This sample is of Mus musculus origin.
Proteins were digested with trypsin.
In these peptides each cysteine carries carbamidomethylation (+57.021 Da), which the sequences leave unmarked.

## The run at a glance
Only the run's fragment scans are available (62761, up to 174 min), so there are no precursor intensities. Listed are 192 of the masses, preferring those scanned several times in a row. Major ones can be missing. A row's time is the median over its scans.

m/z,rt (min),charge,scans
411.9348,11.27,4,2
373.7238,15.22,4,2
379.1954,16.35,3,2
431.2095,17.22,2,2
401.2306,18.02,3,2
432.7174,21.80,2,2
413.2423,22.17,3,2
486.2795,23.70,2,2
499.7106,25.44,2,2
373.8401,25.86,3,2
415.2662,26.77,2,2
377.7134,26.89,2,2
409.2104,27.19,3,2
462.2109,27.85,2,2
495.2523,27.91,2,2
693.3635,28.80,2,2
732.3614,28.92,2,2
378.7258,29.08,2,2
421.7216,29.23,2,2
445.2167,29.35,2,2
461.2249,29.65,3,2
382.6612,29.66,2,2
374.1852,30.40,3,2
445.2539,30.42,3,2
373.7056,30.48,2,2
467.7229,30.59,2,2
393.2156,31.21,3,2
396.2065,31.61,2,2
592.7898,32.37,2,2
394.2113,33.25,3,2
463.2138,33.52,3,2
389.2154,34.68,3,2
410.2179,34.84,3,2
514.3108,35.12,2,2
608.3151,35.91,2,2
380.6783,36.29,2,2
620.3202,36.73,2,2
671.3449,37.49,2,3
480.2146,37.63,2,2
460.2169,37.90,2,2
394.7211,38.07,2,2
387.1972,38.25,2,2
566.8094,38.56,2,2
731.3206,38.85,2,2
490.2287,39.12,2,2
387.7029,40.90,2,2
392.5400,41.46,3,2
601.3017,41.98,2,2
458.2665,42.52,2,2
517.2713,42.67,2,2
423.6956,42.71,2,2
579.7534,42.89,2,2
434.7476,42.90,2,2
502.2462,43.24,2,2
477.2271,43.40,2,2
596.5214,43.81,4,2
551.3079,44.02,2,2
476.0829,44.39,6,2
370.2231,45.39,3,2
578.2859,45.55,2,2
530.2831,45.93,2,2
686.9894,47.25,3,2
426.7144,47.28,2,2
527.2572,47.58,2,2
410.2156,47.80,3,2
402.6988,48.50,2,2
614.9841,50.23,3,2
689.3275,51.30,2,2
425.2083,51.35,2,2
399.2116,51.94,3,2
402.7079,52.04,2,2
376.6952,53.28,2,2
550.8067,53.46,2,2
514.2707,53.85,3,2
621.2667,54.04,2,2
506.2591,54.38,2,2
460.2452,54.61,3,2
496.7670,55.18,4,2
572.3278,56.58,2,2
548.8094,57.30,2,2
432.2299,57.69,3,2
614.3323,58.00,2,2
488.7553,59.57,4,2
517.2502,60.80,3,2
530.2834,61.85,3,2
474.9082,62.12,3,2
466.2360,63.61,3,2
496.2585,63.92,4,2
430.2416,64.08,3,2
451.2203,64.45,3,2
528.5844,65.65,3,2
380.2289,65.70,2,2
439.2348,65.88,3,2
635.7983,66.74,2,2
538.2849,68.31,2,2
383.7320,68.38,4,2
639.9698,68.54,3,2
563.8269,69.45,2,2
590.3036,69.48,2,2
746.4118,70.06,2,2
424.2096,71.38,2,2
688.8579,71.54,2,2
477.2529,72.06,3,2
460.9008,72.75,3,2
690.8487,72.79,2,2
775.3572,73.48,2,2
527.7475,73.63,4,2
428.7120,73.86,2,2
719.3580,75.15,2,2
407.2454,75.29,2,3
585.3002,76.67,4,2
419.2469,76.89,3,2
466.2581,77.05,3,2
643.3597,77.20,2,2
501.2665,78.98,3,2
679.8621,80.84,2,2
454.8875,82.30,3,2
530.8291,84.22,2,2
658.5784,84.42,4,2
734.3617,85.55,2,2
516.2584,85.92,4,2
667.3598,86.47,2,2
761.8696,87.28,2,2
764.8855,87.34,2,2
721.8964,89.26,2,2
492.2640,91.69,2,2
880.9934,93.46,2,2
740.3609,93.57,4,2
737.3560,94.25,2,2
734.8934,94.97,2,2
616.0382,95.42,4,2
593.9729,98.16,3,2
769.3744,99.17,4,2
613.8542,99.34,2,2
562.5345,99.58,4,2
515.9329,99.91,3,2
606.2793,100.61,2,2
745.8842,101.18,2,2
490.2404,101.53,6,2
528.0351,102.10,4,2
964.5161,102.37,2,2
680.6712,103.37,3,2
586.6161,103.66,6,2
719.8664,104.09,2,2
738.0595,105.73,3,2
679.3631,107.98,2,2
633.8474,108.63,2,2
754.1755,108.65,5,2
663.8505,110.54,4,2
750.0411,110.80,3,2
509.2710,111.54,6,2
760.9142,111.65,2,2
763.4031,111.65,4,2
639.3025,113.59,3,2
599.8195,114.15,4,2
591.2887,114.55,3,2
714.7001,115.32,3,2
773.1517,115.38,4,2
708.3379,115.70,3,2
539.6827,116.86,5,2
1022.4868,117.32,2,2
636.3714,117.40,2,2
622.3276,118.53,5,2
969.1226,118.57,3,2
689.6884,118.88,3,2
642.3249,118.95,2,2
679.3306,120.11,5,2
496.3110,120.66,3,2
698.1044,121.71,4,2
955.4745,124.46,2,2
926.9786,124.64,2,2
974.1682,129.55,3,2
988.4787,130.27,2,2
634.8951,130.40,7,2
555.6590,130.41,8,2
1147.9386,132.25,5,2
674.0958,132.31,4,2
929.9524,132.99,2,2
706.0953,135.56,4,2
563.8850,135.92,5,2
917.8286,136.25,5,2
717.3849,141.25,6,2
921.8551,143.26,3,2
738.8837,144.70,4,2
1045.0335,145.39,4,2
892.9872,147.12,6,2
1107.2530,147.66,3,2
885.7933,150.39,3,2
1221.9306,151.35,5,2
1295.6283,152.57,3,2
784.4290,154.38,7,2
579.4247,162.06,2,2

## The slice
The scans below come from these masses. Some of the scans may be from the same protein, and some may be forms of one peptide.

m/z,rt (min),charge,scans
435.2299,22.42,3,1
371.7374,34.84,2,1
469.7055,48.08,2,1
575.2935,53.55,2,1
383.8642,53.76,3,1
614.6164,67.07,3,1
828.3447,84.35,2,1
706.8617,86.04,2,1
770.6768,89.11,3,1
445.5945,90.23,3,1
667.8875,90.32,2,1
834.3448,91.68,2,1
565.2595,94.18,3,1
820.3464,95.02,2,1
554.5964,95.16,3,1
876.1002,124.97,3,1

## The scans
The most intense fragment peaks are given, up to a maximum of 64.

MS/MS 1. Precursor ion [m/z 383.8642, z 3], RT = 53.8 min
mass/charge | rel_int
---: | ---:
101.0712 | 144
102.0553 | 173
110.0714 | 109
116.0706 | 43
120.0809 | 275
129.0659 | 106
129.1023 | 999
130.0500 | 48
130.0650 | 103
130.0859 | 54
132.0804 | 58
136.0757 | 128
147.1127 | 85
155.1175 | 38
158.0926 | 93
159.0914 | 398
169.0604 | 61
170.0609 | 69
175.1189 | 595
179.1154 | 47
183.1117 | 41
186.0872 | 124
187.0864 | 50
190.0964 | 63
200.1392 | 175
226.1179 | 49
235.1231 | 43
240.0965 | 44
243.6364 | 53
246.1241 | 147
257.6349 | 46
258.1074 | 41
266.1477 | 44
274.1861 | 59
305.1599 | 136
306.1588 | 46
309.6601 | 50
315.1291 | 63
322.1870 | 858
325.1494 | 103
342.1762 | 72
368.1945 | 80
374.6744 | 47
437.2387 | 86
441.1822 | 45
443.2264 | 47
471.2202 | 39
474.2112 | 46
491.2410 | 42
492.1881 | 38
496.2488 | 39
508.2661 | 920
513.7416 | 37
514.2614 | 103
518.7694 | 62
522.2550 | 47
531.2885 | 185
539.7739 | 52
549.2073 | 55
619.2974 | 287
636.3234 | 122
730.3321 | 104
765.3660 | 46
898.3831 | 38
Marked peaks:
- Q immonium, 101.0712
- E immonium, 102.0553
- b3-H2O++, 120.0809
- y1-NH3+, 158.0926
- W immonium, 159.0914
- y1+, 175.1189
- b2-NH3+, 183.1117
- int GQ, 186.0872
- b2+, 200.1392
- int QE-H2O, 240.0965
- y3-NH3++, 246.1241
- b5++, 257.6349
- int QE, 258.1074
- y2-NH3+, 305.1599
- int GQE, 315.1291
- y2+, 322.1870
- b4-NH3+, 368.1945
- y5-NH3++, 374.6744
- int KGQE, 443.2264
- y3-NH3+, 491.2410
- b5-H2O+, 496.2488
- y3+, 508.2661
- b5+, 514.2614
- y8++, 539.7739
- y4-NH3+, 619.2974
- y4+, 636.3234
- y5+, 765.3660
Candidates, best first:
1) AKGQEQWFR (very strong)
Source protein: H-2 class I histocompatibility antigen, D-B alpha chain (H2-D1, P01899) (or a close relative)

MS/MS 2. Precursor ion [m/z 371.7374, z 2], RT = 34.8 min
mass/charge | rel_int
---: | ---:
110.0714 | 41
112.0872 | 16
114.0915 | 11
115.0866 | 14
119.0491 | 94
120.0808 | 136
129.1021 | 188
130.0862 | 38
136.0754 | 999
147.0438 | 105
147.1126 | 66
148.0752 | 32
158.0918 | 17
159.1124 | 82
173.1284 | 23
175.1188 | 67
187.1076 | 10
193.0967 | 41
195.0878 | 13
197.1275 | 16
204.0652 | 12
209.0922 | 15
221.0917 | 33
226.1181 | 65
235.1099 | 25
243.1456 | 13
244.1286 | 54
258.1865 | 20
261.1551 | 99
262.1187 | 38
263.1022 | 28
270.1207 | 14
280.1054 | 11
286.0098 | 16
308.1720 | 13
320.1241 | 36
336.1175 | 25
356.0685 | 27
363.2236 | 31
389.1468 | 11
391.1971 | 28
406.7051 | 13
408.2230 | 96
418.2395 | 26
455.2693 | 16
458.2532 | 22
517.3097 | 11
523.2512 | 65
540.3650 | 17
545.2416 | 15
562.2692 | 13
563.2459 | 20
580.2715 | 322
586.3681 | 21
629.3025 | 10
Marked peaks:
- R-NH3 immonium, 112.0872
- y1-NH3+, 158.0918
- y1+, 175.1188
- precursor-NH3++, 363.2236
- b5+, 455.2693
- y6+, 586.3681
Candidates, best first:
1) RGLAGLR (weak)
Source protein: CKLF-like MARVEL transmembrane domain-containing protein 4 (Cmtm4, Q8CJ61), if the peptide is right

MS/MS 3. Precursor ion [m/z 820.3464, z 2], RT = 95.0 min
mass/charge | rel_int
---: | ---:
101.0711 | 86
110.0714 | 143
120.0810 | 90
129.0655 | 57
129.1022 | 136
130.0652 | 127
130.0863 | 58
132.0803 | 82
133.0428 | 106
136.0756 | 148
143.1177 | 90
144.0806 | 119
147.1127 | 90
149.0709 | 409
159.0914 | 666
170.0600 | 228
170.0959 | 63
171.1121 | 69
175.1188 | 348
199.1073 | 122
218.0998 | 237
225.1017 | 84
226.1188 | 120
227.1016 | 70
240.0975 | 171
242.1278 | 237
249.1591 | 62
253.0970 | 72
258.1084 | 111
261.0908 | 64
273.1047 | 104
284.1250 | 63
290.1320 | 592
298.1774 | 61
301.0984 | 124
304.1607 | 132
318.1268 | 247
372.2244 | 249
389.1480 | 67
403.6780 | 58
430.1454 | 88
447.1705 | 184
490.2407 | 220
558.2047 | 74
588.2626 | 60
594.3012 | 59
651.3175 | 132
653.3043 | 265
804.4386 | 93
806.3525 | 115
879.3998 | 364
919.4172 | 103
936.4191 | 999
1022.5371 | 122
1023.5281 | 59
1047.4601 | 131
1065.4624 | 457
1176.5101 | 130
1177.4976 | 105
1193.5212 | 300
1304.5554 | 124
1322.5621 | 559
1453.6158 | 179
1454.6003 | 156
Marked peaks:
- Q immonium, 101.0711
- Y immonium, 136.0756
- W immonium, 159.0914
- y1+, 175.1188
- int PE, 227.1016
- int EQ-H2O, 240.0975
- int EQ, 258.1084
- int ME, 261.0908
- int EGP, 284.1250
- a2+, 290.1320
- y2+, 304.1607
- b2+, 318.1268
- int MEQ, 389.1480
- b3+, 447.1705
- y3+, 490.2407
- b4-NH3+, 558.2047
- y9-H2O++, 588.2626
- y4+, 653.3043
- y6+, 879.3998
- y7+, 936.4191
- y8-H2O+, 1047.4601
- y8+, 1065.4624
- y9+, 1193.5212
- y10-H2O+, 1304.5554
- y10+, 1322.5621
- y11+, 1453.6158
Candidates, best first:
1) WMEQEGPEYWER (very strong)
Source protein: H-2 class I histocompatibility antigen, D-B alpha chain (H2-D1, P01899) (or a close relative)
Another precursor seems to contribute: TPVSCFNIQMCVGATGHNIPQK [z=3] - y1+ 147.1127, b2+ 199.1073, b3+ 298.1774, y3+ 372.2244, b7+ 806.3525, y10+ 1022.5371

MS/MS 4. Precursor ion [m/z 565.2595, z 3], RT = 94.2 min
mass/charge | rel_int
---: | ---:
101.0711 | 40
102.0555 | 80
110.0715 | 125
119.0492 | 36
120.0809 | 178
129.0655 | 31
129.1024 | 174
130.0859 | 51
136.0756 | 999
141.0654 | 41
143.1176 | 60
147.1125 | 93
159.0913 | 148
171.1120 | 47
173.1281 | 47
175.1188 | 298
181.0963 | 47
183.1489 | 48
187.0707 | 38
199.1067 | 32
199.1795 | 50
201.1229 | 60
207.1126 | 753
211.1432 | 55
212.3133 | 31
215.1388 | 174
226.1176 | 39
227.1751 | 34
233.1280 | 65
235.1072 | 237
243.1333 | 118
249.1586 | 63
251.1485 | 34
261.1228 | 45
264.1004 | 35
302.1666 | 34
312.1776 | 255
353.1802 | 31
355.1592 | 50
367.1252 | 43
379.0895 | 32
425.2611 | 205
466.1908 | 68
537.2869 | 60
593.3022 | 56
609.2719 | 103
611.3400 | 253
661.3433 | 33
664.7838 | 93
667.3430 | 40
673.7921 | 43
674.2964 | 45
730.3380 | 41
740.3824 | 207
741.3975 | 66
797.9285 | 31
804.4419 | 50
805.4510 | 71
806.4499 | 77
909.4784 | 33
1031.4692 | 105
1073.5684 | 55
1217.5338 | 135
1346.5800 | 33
Marked peaks: none made
Candidates, best first: no peptide assigned

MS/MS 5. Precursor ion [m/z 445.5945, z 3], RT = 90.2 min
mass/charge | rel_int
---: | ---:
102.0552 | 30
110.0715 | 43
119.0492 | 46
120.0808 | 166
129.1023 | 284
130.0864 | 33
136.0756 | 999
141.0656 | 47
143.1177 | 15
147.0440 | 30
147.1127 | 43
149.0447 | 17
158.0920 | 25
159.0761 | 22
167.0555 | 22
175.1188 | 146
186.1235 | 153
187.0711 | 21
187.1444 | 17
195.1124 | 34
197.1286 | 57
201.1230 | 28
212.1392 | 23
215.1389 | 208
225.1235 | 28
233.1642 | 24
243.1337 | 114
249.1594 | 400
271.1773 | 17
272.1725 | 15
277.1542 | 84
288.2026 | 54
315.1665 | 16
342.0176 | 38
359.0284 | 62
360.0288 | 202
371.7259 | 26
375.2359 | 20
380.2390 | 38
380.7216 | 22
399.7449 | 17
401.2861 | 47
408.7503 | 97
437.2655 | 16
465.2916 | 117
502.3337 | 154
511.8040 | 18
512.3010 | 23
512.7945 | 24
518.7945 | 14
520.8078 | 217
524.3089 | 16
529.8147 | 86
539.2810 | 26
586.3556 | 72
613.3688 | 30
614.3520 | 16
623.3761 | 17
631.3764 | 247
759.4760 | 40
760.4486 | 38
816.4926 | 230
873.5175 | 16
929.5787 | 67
Marked peaks:
- E immonium, 102.0552
- Y immonium, 136.0756
- y1-NH3+, 158.0920
- y1+, 175.1188
- int GK, 186.1235
- int TL-CO, 187.1444
- int TL-H2O, 197.1286
- int TL, 215.1389
- int LE-H2O, 225.1235
- int LE, 243.1337
- a2+, 249.1594
- y2-NH3+, 271.1773
- b2+, 277.1542
- y2+, 288.2026
- int GKE, 315.1665
- y6-NH3++, 371.7259
- y6++, 380.2390
- y7-H2O++, 399.7449
- y3+, 401.2861
- y7++, 408.7503
- y8++, 465.2916
- y4+, 502.3337
- y9-H2O++, 520.8078
- y9++, 529.8147
- y10++, 586.3556
- y5-H2O+, 613.3688
- y5-NH3+, 614.3520
- y5+, 631.3764
- y6+, 759.4760
- y7+, 816.4926
- y8+, 929.5787
Candidates, best first:
1) YLELGKETLLR (strong)
2) YLEIGKETLLR (very weak)
The I/L forms fit the peaks equally well.
Source protein: a variant or close relative of H-2 class I histocompatibility antigen, D-B alpha chain (H2-D1, P01899)

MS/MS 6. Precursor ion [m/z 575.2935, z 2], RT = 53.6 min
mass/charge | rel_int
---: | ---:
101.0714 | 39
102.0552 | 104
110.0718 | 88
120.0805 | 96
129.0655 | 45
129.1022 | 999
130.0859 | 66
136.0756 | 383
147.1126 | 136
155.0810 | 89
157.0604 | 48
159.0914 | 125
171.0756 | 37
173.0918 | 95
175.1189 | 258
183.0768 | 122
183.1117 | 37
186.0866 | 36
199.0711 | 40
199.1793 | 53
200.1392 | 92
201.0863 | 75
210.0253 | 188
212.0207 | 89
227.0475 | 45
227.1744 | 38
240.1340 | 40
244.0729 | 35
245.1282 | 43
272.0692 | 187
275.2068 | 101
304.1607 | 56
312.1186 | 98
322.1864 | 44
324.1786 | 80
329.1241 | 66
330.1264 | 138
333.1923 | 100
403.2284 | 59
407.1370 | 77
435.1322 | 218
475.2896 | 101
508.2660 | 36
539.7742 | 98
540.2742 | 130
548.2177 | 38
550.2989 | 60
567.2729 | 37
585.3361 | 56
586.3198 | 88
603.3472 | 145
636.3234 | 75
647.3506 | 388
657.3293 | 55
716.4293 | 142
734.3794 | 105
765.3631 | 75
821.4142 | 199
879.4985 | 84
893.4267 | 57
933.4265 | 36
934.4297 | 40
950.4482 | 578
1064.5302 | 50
The same neutral mass as scan 1, at another charge and at about the same time. Recurring here: scan 1's b2+, y1+, y2+, y3+, y4+, y5+ and y8++.
Marked peaks:
- Q immonium, 101.0714
- E immonium, 102.0552
- F immonium, 120.0805
- W immonium, 159.0914
- y1+, 175.1189
- b2-NH3+, 183.1117
- b2+, 200.1392
- b3-NH3+, 240.1340
- y2+, 322.1864
- y3+, 508.2660
- y8++, 539.7742
- y8++ M+1, 540.2742
- y4+, 636.3234
- y5+, 765.3631
- y6+, 893.4267
- y7-NH3+, 933.4265
- y7-NH3+ M+1, 934.4297
- y7+, 950.4482
Candidates, best first:
1) AKGQEQWFR (very strong)
Source protein: H-2 class I histocompatibility antigen, D-B alpha chain (H2-D1, P01899) (or a close relative)

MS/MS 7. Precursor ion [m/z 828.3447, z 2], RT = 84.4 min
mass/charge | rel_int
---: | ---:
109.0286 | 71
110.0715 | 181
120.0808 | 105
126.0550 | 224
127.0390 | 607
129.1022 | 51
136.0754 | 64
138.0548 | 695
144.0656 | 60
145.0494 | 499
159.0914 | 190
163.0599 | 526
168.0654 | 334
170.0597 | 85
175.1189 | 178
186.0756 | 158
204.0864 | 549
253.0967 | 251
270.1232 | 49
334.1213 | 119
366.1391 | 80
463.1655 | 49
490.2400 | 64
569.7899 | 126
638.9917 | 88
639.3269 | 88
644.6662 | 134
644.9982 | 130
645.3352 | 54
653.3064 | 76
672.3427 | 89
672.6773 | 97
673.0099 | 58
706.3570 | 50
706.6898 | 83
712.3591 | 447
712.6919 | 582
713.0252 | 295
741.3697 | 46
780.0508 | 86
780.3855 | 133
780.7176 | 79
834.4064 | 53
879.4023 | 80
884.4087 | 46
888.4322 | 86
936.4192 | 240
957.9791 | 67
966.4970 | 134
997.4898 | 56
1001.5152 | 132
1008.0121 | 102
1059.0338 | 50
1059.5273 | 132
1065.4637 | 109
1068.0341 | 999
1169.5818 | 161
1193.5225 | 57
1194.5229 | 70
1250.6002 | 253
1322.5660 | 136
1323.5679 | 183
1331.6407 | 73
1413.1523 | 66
Compared with scan 3, the neutral mass is about 16.00 Da heavier. Recurring here: that scan's y1+, y3+, y4+, y6+, y7+, y8+, y9+ and y10+. Moved by the same mass: that scan's b2+ to 334.1213, b3+ to 463.1655.
Marked peaks:
- Y immonium, 136.0754
- W immonium, 159.0914
- y1+, 175.1189
- b2-CH4SO+, 270.1232
- b2+, 334.1213
- b3+, 463.1655
- y3+, 490.2400
- y4+, 653.3064
- y6+, 879.4023
- y7+, 936.4192
- y8+, 1065.4637
- y9+, 1193.5225
- y9+ M+1, 1194.5229
- y10+, 1322.5660
- y10+ M+1, 1323.5679
Candidates, best first:
1) WM(ox)EQEGPEYWER (strong)
Source protein: H-2 class I histocompatibility antigen, D-B alpha chain (H2-D1, P01899) (or a close relative)

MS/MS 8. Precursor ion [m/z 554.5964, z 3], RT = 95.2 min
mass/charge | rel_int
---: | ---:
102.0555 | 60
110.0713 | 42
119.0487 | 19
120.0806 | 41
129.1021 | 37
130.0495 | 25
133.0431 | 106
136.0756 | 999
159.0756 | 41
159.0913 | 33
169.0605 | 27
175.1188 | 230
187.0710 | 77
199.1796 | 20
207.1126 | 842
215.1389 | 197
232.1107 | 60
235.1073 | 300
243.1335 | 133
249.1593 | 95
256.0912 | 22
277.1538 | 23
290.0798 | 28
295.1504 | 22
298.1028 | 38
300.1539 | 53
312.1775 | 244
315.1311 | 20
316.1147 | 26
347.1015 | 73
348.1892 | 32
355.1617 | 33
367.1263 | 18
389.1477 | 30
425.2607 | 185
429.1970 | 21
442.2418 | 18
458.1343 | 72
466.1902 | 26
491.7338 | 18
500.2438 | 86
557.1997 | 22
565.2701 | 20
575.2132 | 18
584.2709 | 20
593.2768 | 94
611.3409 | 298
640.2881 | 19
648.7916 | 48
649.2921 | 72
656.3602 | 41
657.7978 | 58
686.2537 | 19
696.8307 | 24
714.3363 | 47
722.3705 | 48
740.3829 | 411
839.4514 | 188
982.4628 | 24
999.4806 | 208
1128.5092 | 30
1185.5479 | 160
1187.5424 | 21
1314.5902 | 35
Marked peaks:
- E immonium, 102.0555
- H immonium, 110.0713
- C(cam) immonium, 133.0431
- Y immonium, 136.0756
- int EG-CO, 159.0756
- W immonium, 159.0913
- int EG-H2O, 169.0605
- y1+, 175.1188
- int EG, 187.0710
- a2+, 207.1126
- int LE-CO, 215.1389
- b2+, 235.1073
- int LE, 243.1335
- int YL-CO, 249.1593
- int YL, 277.1538
- int EC, 290.0798
- y2-NH3+, 295.1504
- int EGE-H2O, 298.1028
- int LEG, 300.1539
- y2+, 312.1775
- int EGE, 316.1147
- int GEC, 347.1015
- b3+, 348.1892
- int ECV, 389.1477
- y3+, 425.2607
- int LEGE, 429.1970
- y7-NH3++, 491.7338
- y7++, 500.2438
- y9-H2O++, 584.2709
- y9++, 593.2768
- y4+, 611.3409
- y10-H2O++, 648.7916
- y10-H2O++ M+1, 649.2921
- y10++, 657.7978
- y11++, 714.3363
- y5-H2O+, 722.3705
- y5+, 740.3829
- y6+, 839.4514
- y7-NH3+, 982.4628
- y7+, 999.4806
- y9+, 1185.5479
- y10+, 1314.5902
Candidates, best first:
1) AYLEGECVEWLHR (very strong)
Source protein: H-2 class I histocompatibility antigen, D-B alpha chain (H2-D1, P01899) (or a close relative)

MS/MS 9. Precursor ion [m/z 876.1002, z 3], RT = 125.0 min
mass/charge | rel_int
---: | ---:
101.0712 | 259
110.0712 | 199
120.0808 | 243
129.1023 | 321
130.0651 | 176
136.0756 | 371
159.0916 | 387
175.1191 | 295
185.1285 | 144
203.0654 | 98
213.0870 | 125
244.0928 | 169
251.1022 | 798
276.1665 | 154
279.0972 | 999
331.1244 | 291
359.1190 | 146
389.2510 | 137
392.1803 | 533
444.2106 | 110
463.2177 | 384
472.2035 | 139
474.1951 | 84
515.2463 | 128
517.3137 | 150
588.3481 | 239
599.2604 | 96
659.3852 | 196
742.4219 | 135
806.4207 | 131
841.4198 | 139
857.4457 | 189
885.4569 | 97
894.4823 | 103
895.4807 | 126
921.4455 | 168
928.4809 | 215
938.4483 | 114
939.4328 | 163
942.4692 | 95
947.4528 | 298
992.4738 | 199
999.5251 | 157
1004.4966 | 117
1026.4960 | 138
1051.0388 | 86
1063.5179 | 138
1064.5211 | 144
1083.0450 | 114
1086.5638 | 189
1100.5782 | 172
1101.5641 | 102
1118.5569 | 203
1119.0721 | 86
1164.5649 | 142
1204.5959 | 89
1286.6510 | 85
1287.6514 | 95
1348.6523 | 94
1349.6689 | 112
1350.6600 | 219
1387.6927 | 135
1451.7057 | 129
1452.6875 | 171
Marked peaks:
- Q immonium, 101.0712
- Y immonium, 136.0756
- W immonium, 159.0916
- y1+, 175.1191
- int IA, 185.1285
- int NE, 244.0928
- a2+, 251.1022
- y2+, 276.1665
- b2+, 279.0972
- int NED, 359.1190
- y3+, 389.2510
- b3+, 392.1803
- b4+, 463.2177
- int LNED, 472.2035
- y4+, 517.3137
- y5+, 588.3481
- y6+, 659.3852
- y7-CH4SO+, 742.4219
- y7+, 806.4207
- y8-CH4SO+, 857.4457
- y8+, 921.4455
- y9-CH4SO+, 928.4809
- y9+, 992.4738
- y10-CH4SO+, 999.5251
- y10+, 1063.5179
- y10+ M+1, 1064.5211
- y11+, 1164.5649
- y12-CH4SO+, 1286.6510
- y12-CH4SO+ M+1, 1287.6514
- y12+, 1350.6600
- y13-CH4SO+, 1387.6927
- y13+, 1451.7057
Candidates, best first:
1) DYIALNEDLKTWTAADM(ox)AAQITR (moderate)
2) DYLALNEDLKTWTAADM(ox)AAQITR (very weak)
The I/L forms fit the peaks equally well.
Source protein: H-2 class I histocompatibility antigen, D-B alpha chain (H2-D1, P01899) (or a close relative)

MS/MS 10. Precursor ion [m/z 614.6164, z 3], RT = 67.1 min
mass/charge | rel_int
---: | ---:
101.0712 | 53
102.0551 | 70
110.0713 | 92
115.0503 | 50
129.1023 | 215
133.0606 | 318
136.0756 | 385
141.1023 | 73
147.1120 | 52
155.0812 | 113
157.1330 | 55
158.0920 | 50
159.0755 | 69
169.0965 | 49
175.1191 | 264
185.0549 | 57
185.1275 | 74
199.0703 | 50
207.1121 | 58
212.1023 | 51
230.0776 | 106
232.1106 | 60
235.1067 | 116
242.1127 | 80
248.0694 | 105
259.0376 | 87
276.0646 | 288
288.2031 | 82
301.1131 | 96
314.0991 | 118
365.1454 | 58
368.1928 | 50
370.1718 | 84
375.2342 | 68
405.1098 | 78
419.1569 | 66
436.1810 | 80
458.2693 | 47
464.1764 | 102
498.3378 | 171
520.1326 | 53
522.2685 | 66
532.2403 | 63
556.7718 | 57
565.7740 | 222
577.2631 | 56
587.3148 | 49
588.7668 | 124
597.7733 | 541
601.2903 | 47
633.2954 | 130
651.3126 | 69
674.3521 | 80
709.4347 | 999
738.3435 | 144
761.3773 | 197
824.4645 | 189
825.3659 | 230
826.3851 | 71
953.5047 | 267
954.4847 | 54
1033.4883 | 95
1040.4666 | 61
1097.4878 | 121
Marked peaks:
- Q immonium, 101.0712
- E immonium, 102.0551
- b2+, 115.0503
- Y immonium, 136.0756
- y1-NH3+, 158.0920
- y1+, 175.1191
- b3+, 230.0776
- int PGS, 242.1127
- y2+, 288.2031
- int PGSQ, 370.1718
- y3+, 375.2342
- a5+, 436.1810
- y4-CH4SO+, 458.2693
- b5+, 464.1764
- y4+, 522.2685
- y11-CH4SO++, 565.7740
- b6+, 577.2631
- y5-CH4SO+, 587.3148
- y11-H2O++, 588.7668
- y11++, 597.7733
- y12-CH4SO++, 601.2903
- y12++, 633.2954
- y5+, 651.3126
- y6+, 738.3435
- y7-CH4SO+, 761.3773
- y10-CH4SO+, 1033.4883
- y9+, 1040.4666
- y10+, 1097.4878
Candidates, best first:
1) GGDYALAPGSQSSEM(ox)SLR (very strong)
Source protein: H-2 class I histocompatibility antigen, D-B alpha chain (H2-D1, P01899) (or a close relative)
Another precursor seems to contribute: DCEDPNPLIR [z=2] - b2+ 276.0646, b3+ 405.1098, y4+ 498.3378, b4+ 520.1326, y6+ 709.4347, y7+ 824.4645, y8+ 953.5047

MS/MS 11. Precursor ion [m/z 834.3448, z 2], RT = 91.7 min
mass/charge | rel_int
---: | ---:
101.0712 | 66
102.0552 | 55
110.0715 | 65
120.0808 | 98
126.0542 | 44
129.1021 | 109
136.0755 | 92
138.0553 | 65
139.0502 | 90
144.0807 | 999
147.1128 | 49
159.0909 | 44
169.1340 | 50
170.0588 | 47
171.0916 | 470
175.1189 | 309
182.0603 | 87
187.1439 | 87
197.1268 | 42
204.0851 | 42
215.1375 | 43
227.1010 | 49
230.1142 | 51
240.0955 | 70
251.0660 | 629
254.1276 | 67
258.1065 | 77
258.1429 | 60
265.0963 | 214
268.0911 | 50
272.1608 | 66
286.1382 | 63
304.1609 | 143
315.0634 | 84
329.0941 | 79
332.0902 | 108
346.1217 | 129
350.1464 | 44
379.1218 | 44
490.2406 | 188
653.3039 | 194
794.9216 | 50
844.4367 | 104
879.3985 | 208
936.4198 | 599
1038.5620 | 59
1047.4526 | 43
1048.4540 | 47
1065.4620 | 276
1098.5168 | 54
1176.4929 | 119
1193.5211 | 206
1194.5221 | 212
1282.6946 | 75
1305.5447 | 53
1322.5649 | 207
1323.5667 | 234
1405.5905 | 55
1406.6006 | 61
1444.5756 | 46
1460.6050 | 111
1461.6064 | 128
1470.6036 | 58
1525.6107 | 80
Compared with scan 3, this peptide measures about 28.00 Da heavier. Shared peaks include scan 3's y2+, y3+, y4+, y6+, y7+, y8+, y9+ and y10+. Moved by the same mass: scan 3's b2+ to 346.1217.
Marked peaks:
- Q immonium, 101.0712
- E immonium, 102.0552
- Y immonium, 136.0755
- W immonium, 159.0909
- y1+, 175.1189
- y2+, 304.1609
- b2+, 346.1217
- y3+, 490.2406
- y4+, 653.3039
- y6+, 879.3985
- y7+, 936.4198
- y8-H2O+, 1047.4526
- y8-H2O+ M+1, 1048.4540
- y8+, 1065.4620
- y9-NH3+, 1176.4929
- y9+, 1193.5211
- y9+ M+1, 1194.5221
- y10-NH3+, 1305.5447
- y10+, 1322.5649
- y10+ M+1, 1323.5667
Candidates, best first:
1) (fo)-WMEQEGPEYWER (weak)
Source protein: H-2 class I histocompatibility antigen, D-B alpha chain (H2-D1, P01899) (or a close relative), if the peptide is right

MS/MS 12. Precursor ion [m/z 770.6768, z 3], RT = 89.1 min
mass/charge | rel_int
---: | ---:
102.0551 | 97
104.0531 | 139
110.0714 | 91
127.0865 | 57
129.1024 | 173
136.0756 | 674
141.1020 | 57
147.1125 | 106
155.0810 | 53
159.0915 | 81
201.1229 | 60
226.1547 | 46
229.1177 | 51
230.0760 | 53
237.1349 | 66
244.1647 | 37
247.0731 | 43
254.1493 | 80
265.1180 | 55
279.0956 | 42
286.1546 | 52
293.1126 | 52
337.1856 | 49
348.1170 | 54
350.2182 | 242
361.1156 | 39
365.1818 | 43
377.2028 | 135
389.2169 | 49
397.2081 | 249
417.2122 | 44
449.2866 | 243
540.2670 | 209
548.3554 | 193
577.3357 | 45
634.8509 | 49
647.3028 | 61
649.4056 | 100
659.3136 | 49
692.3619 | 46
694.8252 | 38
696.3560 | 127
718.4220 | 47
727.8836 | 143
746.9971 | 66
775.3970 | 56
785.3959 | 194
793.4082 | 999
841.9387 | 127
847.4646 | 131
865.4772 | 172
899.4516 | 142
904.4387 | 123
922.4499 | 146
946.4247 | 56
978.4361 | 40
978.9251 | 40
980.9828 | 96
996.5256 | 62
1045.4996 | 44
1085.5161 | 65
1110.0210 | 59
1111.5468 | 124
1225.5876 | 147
Marked peaks:
- E immonium, 102.0551
- M immonium, 104.0531
- y1-H2O+, 129.1024
- Y immonium, 136.0756
- a2+, 141.1020
- y1+, 147.1125
- W immonium, 159.0915
- y17+++, 746.9971
- y15-CH4SO++, 946.4247
- y15++, 978.4361
Candidates, best first:
1) APWM(ox)EQEGPEYWERETQK (weak)
Source protein: H-2 class I histocompatibility antigen, D-B alpha chain (H2-D1, P01899), if the peptide is right
Another precursor seems to contribute: VIHVVTSEMDNYEPGVYTEK [z=3] - b3+ 350.2182, y3+ 377.2028, b4+ 449.2866, y4+ 540.2670, b5+ 548.3554, b6+ 649.4056, y6+ 696.3560, y7+ 793.4082, b8+ 865.4772, y8+ 922.4499, y9+ 1085.5161, b10+ 1111.5468, b11+ 1225.5876

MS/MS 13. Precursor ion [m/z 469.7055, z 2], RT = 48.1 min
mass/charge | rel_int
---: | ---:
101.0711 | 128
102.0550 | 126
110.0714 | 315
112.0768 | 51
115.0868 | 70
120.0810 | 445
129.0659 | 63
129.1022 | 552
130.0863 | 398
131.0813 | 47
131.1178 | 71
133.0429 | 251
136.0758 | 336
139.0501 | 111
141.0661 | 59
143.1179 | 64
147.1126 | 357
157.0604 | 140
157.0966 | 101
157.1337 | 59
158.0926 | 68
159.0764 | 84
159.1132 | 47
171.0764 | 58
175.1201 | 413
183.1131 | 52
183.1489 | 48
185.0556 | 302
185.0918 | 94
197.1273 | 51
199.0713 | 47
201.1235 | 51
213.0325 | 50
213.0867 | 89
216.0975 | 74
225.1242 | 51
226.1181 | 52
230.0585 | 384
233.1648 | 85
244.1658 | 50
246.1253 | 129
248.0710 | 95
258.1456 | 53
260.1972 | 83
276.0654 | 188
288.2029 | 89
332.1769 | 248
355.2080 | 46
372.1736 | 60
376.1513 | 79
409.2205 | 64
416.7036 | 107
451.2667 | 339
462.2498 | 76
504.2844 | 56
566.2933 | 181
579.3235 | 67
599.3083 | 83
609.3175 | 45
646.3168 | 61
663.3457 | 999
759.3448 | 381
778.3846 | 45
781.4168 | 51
Marked peaks:
- a1+, 133.0429
- Y immonium, 136.0758
- y1-NH3+, 158.0926
- y1+, 175.1201
- a2+, 248.0710
- b2+, 276.0654
- y2+, 288.2029
- y5++, 332.1769
- int PDY, 376.1513
- y3+, 451.2667
- y4+, 566.2933
- y5-NH3+, 646.3168
- y5+, 663.3457
Candidates, best first:
1) CDPDYLR (very strong)
Source protein: CKLF-like MARVEL transmembrane domain-containing protein 4 (Cmtm4, Q8CJ61)

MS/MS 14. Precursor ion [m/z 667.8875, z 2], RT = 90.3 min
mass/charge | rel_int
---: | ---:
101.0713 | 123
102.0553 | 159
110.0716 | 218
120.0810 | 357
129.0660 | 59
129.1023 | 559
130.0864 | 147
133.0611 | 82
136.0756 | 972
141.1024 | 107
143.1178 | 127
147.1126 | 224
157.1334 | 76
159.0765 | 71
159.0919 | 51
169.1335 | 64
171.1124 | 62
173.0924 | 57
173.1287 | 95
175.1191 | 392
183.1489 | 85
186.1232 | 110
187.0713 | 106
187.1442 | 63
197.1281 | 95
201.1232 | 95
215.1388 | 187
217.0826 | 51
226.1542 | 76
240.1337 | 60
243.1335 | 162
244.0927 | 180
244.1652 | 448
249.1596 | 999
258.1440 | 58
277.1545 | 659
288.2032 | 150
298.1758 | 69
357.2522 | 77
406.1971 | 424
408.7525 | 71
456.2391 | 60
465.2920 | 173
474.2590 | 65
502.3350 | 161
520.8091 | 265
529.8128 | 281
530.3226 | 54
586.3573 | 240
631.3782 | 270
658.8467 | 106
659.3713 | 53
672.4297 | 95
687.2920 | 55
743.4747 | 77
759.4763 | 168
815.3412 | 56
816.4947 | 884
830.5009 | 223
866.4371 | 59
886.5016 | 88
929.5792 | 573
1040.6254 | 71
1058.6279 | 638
The same neutral mass as scan 5, at another charge and at about the same time. Shared peaks include that scan's y5+, y6+, y7+, y7++, y8+, y8++, y9++ and y10++.
Marked peaks:
- E immonium, 102.0553
- Y immonium, 136.0756
- int LG-CO, 143.1178
- int LG, 171.1124
- y1+, 175.1191
- int GK, 186.1232
- int TL-CO, 187.1442
- int TL-H2O, 197.1281
- int TL, 215.1388
- int KE-H2O, 240.1337
- int LE, 243.1335
- a2+, 249.1596
- int KE, 258.1440
- b2+, 277.1545
- y2+, 288.2032
- b3+, 406.1971
- y7++, 408.7525
- y8++, 465.2920
- y4+, 502.3350
- y9-H2O++, 520.8091
- y9++, 529.8128
- y10++, 586.3573
- y5+, 631.3782
- precursor-NH3++, 659.3713
- y6+, 759.4763
- y7+, 816.4947
- y8+, 929.5792
- y9+, 1058.6279
Candidates, best first:
1) YLELGKETLLR (strong)
2) YLEIGKETLLR (very weak)
The I/L forms fit the peaks equally well.
Source protein: a variant or close relative of H-2 class I histocompatibility antigen, D-B alpha chain (H2-D1, P01899)

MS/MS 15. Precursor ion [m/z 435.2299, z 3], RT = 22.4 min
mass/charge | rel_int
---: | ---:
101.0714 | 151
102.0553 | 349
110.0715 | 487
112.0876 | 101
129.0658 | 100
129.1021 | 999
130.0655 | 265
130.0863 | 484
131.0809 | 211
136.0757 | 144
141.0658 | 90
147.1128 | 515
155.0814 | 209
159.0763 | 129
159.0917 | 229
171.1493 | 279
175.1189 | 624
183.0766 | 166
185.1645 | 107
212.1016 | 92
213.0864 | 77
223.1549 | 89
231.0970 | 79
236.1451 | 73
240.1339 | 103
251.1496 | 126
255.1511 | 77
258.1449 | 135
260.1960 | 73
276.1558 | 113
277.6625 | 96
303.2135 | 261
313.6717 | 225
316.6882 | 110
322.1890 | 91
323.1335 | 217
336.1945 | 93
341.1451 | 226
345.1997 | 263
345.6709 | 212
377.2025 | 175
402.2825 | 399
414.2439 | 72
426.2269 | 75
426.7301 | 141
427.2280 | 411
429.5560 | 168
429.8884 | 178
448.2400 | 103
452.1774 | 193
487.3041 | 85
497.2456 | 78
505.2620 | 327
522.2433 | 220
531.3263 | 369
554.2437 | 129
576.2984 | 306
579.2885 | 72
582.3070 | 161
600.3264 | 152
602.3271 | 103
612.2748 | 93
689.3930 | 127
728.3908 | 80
Marked peaks:
- Q immonium, 101.0714
- E immonium, 102.0553
- R-NH3 immonium, 112.0876
- y1-H2O+, 129.1021
- y1-NH3+, 130.0863
- y1+, 147.1128
- W immonium, 159.0917
- b3++, 236.1451
- y2-H2O+, 258.1449
- y2+, 276.1558
- y3+, 377.2025
- precursor-NH3+++, 429.5560
- precursor-NH3+++ M+1, 429.8884
- y4+, 448.2400
- y5+, 505.2620
- y6+, 576.2984
- b10++, 579.2885
- b4+, 600.3264
- b5+, 728.3908
Candidates, best first:
1) RKWEQAGATEK (very strong)
Source protein: a variant or close relative of H-2 class I histocompatibility antigen, D-B alpha chain (H2-D1, P01899)

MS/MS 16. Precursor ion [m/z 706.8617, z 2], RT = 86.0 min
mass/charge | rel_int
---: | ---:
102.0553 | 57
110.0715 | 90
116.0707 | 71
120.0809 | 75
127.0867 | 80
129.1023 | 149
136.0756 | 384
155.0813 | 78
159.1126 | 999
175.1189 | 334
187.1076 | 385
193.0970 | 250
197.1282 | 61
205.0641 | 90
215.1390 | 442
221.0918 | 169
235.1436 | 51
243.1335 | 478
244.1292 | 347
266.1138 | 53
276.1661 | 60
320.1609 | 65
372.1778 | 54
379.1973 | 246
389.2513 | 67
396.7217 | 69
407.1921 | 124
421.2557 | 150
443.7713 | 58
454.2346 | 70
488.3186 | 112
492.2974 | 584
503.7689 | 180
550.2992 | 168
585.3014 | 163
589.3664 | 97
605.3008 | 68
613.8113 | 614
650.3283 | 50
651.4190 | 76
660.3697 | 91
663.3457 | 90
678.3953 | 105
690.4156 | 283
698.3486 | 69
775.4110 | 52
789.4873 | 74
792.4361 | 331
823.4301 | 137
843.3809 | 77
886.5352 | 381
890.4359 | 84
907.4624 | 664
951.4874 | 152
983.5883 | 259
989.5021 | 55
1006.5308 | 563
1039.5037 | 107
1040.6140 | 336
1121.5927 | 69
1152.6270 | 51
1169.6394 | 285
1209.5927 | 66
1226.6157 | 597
Marked peaks:
- E immonium, 102.0553
- F immonium, 120.0809
- Y immonium, 136.0756
- a2+, 159.1126
- y1+, 175.1189
- b2+, 187.1076
- int GY-CO, 193.0970
- int GY, 221.0918
- b3+, 244.1292
- int VGY, 320.1609
- a4+, 379.1973
- y6++, 396.7217
- b4+, 407.1921
- y3+, 421.2557
- y7++, 454.2346
- y8++, 503.7689
- y4+, 550.2992
- y9++, 585.3014
- y10-NH3++, 605.3008
- y10++, 613.8113
- y11++, 663.3457
- y5+, 678.3953
- precursor-NH3++, 698.3486
- y6-NH3+, 775.4110
- y6+, 792.4361
- y7-NH3+, 890.4359
- y7+, 907.4624
- y8-NH3+, 989.5021
- y8+, 1006.5308
- y10-NH3+, 1209.5927
- y10+, 1226.6157
Candidates, best first:
1) SVGYVDNKEFVR (very strong)
Source protein: H-2 class I histocompatibility antigen, D-B alpha chain (H2-D1, P01899) (or a close relative)

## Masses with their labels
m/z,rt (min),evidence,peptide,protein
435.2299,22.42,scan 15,RKWEQAGATEK,a variant or close relative of H2-D1
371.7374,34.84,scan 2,RGLAGLR (only a guess),"Cmtm4, if the peptide is right"
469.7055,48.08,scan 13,CDPDYLR,Cmtm4
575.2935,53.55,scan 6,AKGQEQWFR,H2-D1 (or a close relative)
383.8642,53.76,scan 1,AKGQEQWFR,H2-D1 (or a close relative)
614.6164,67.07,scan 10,GGDYALAPGSQSSEM(ox)SLR,H2-D1 (or a close relative)
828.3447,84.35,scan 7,WM(ox)EQEGPEYWER,H2-D1 (or a close relative)
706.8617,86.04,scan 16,SVGYVDNKEFVR,H2-D1 (or a close relative)
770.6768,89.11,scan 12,APWM(ox)EQEGPEYWERETQK (uncertain),"H2-D1, if the peptide is right"
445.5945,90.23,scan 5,YLELGKETLLR,a variant or close relative of H2-D1
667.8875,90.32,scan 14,YLELGKETLLR,a variant or close relative of H2-D1
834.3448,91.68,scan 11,(fo)-WMEQEGPEYWER (uncertain),"H2-D1 (or a close relative), if the peptide is right"
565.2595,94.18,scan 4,not assigned,-
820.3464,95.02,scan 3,WMEQEGPEYWER,H2-D1 (or a close relative)
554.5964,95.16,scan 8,AYLEGECVEWLHR,H2-D1 (or a close relative)
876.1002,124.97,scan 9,DYIALNEDLKTWTAADM(ox)AAQITR (I or L uncertain),H2-D1 (or a close relative)

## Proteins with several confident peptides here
- Scans 1, 3, 5, 6, 7, 8, 9, 10, 14, 15 and 16: 8 peptides of H-2 class I histocompatibility antigen, D-B alpha chain (H2-D1, P01899) or of its close relatives. Scans 11 and 12 may belong here too.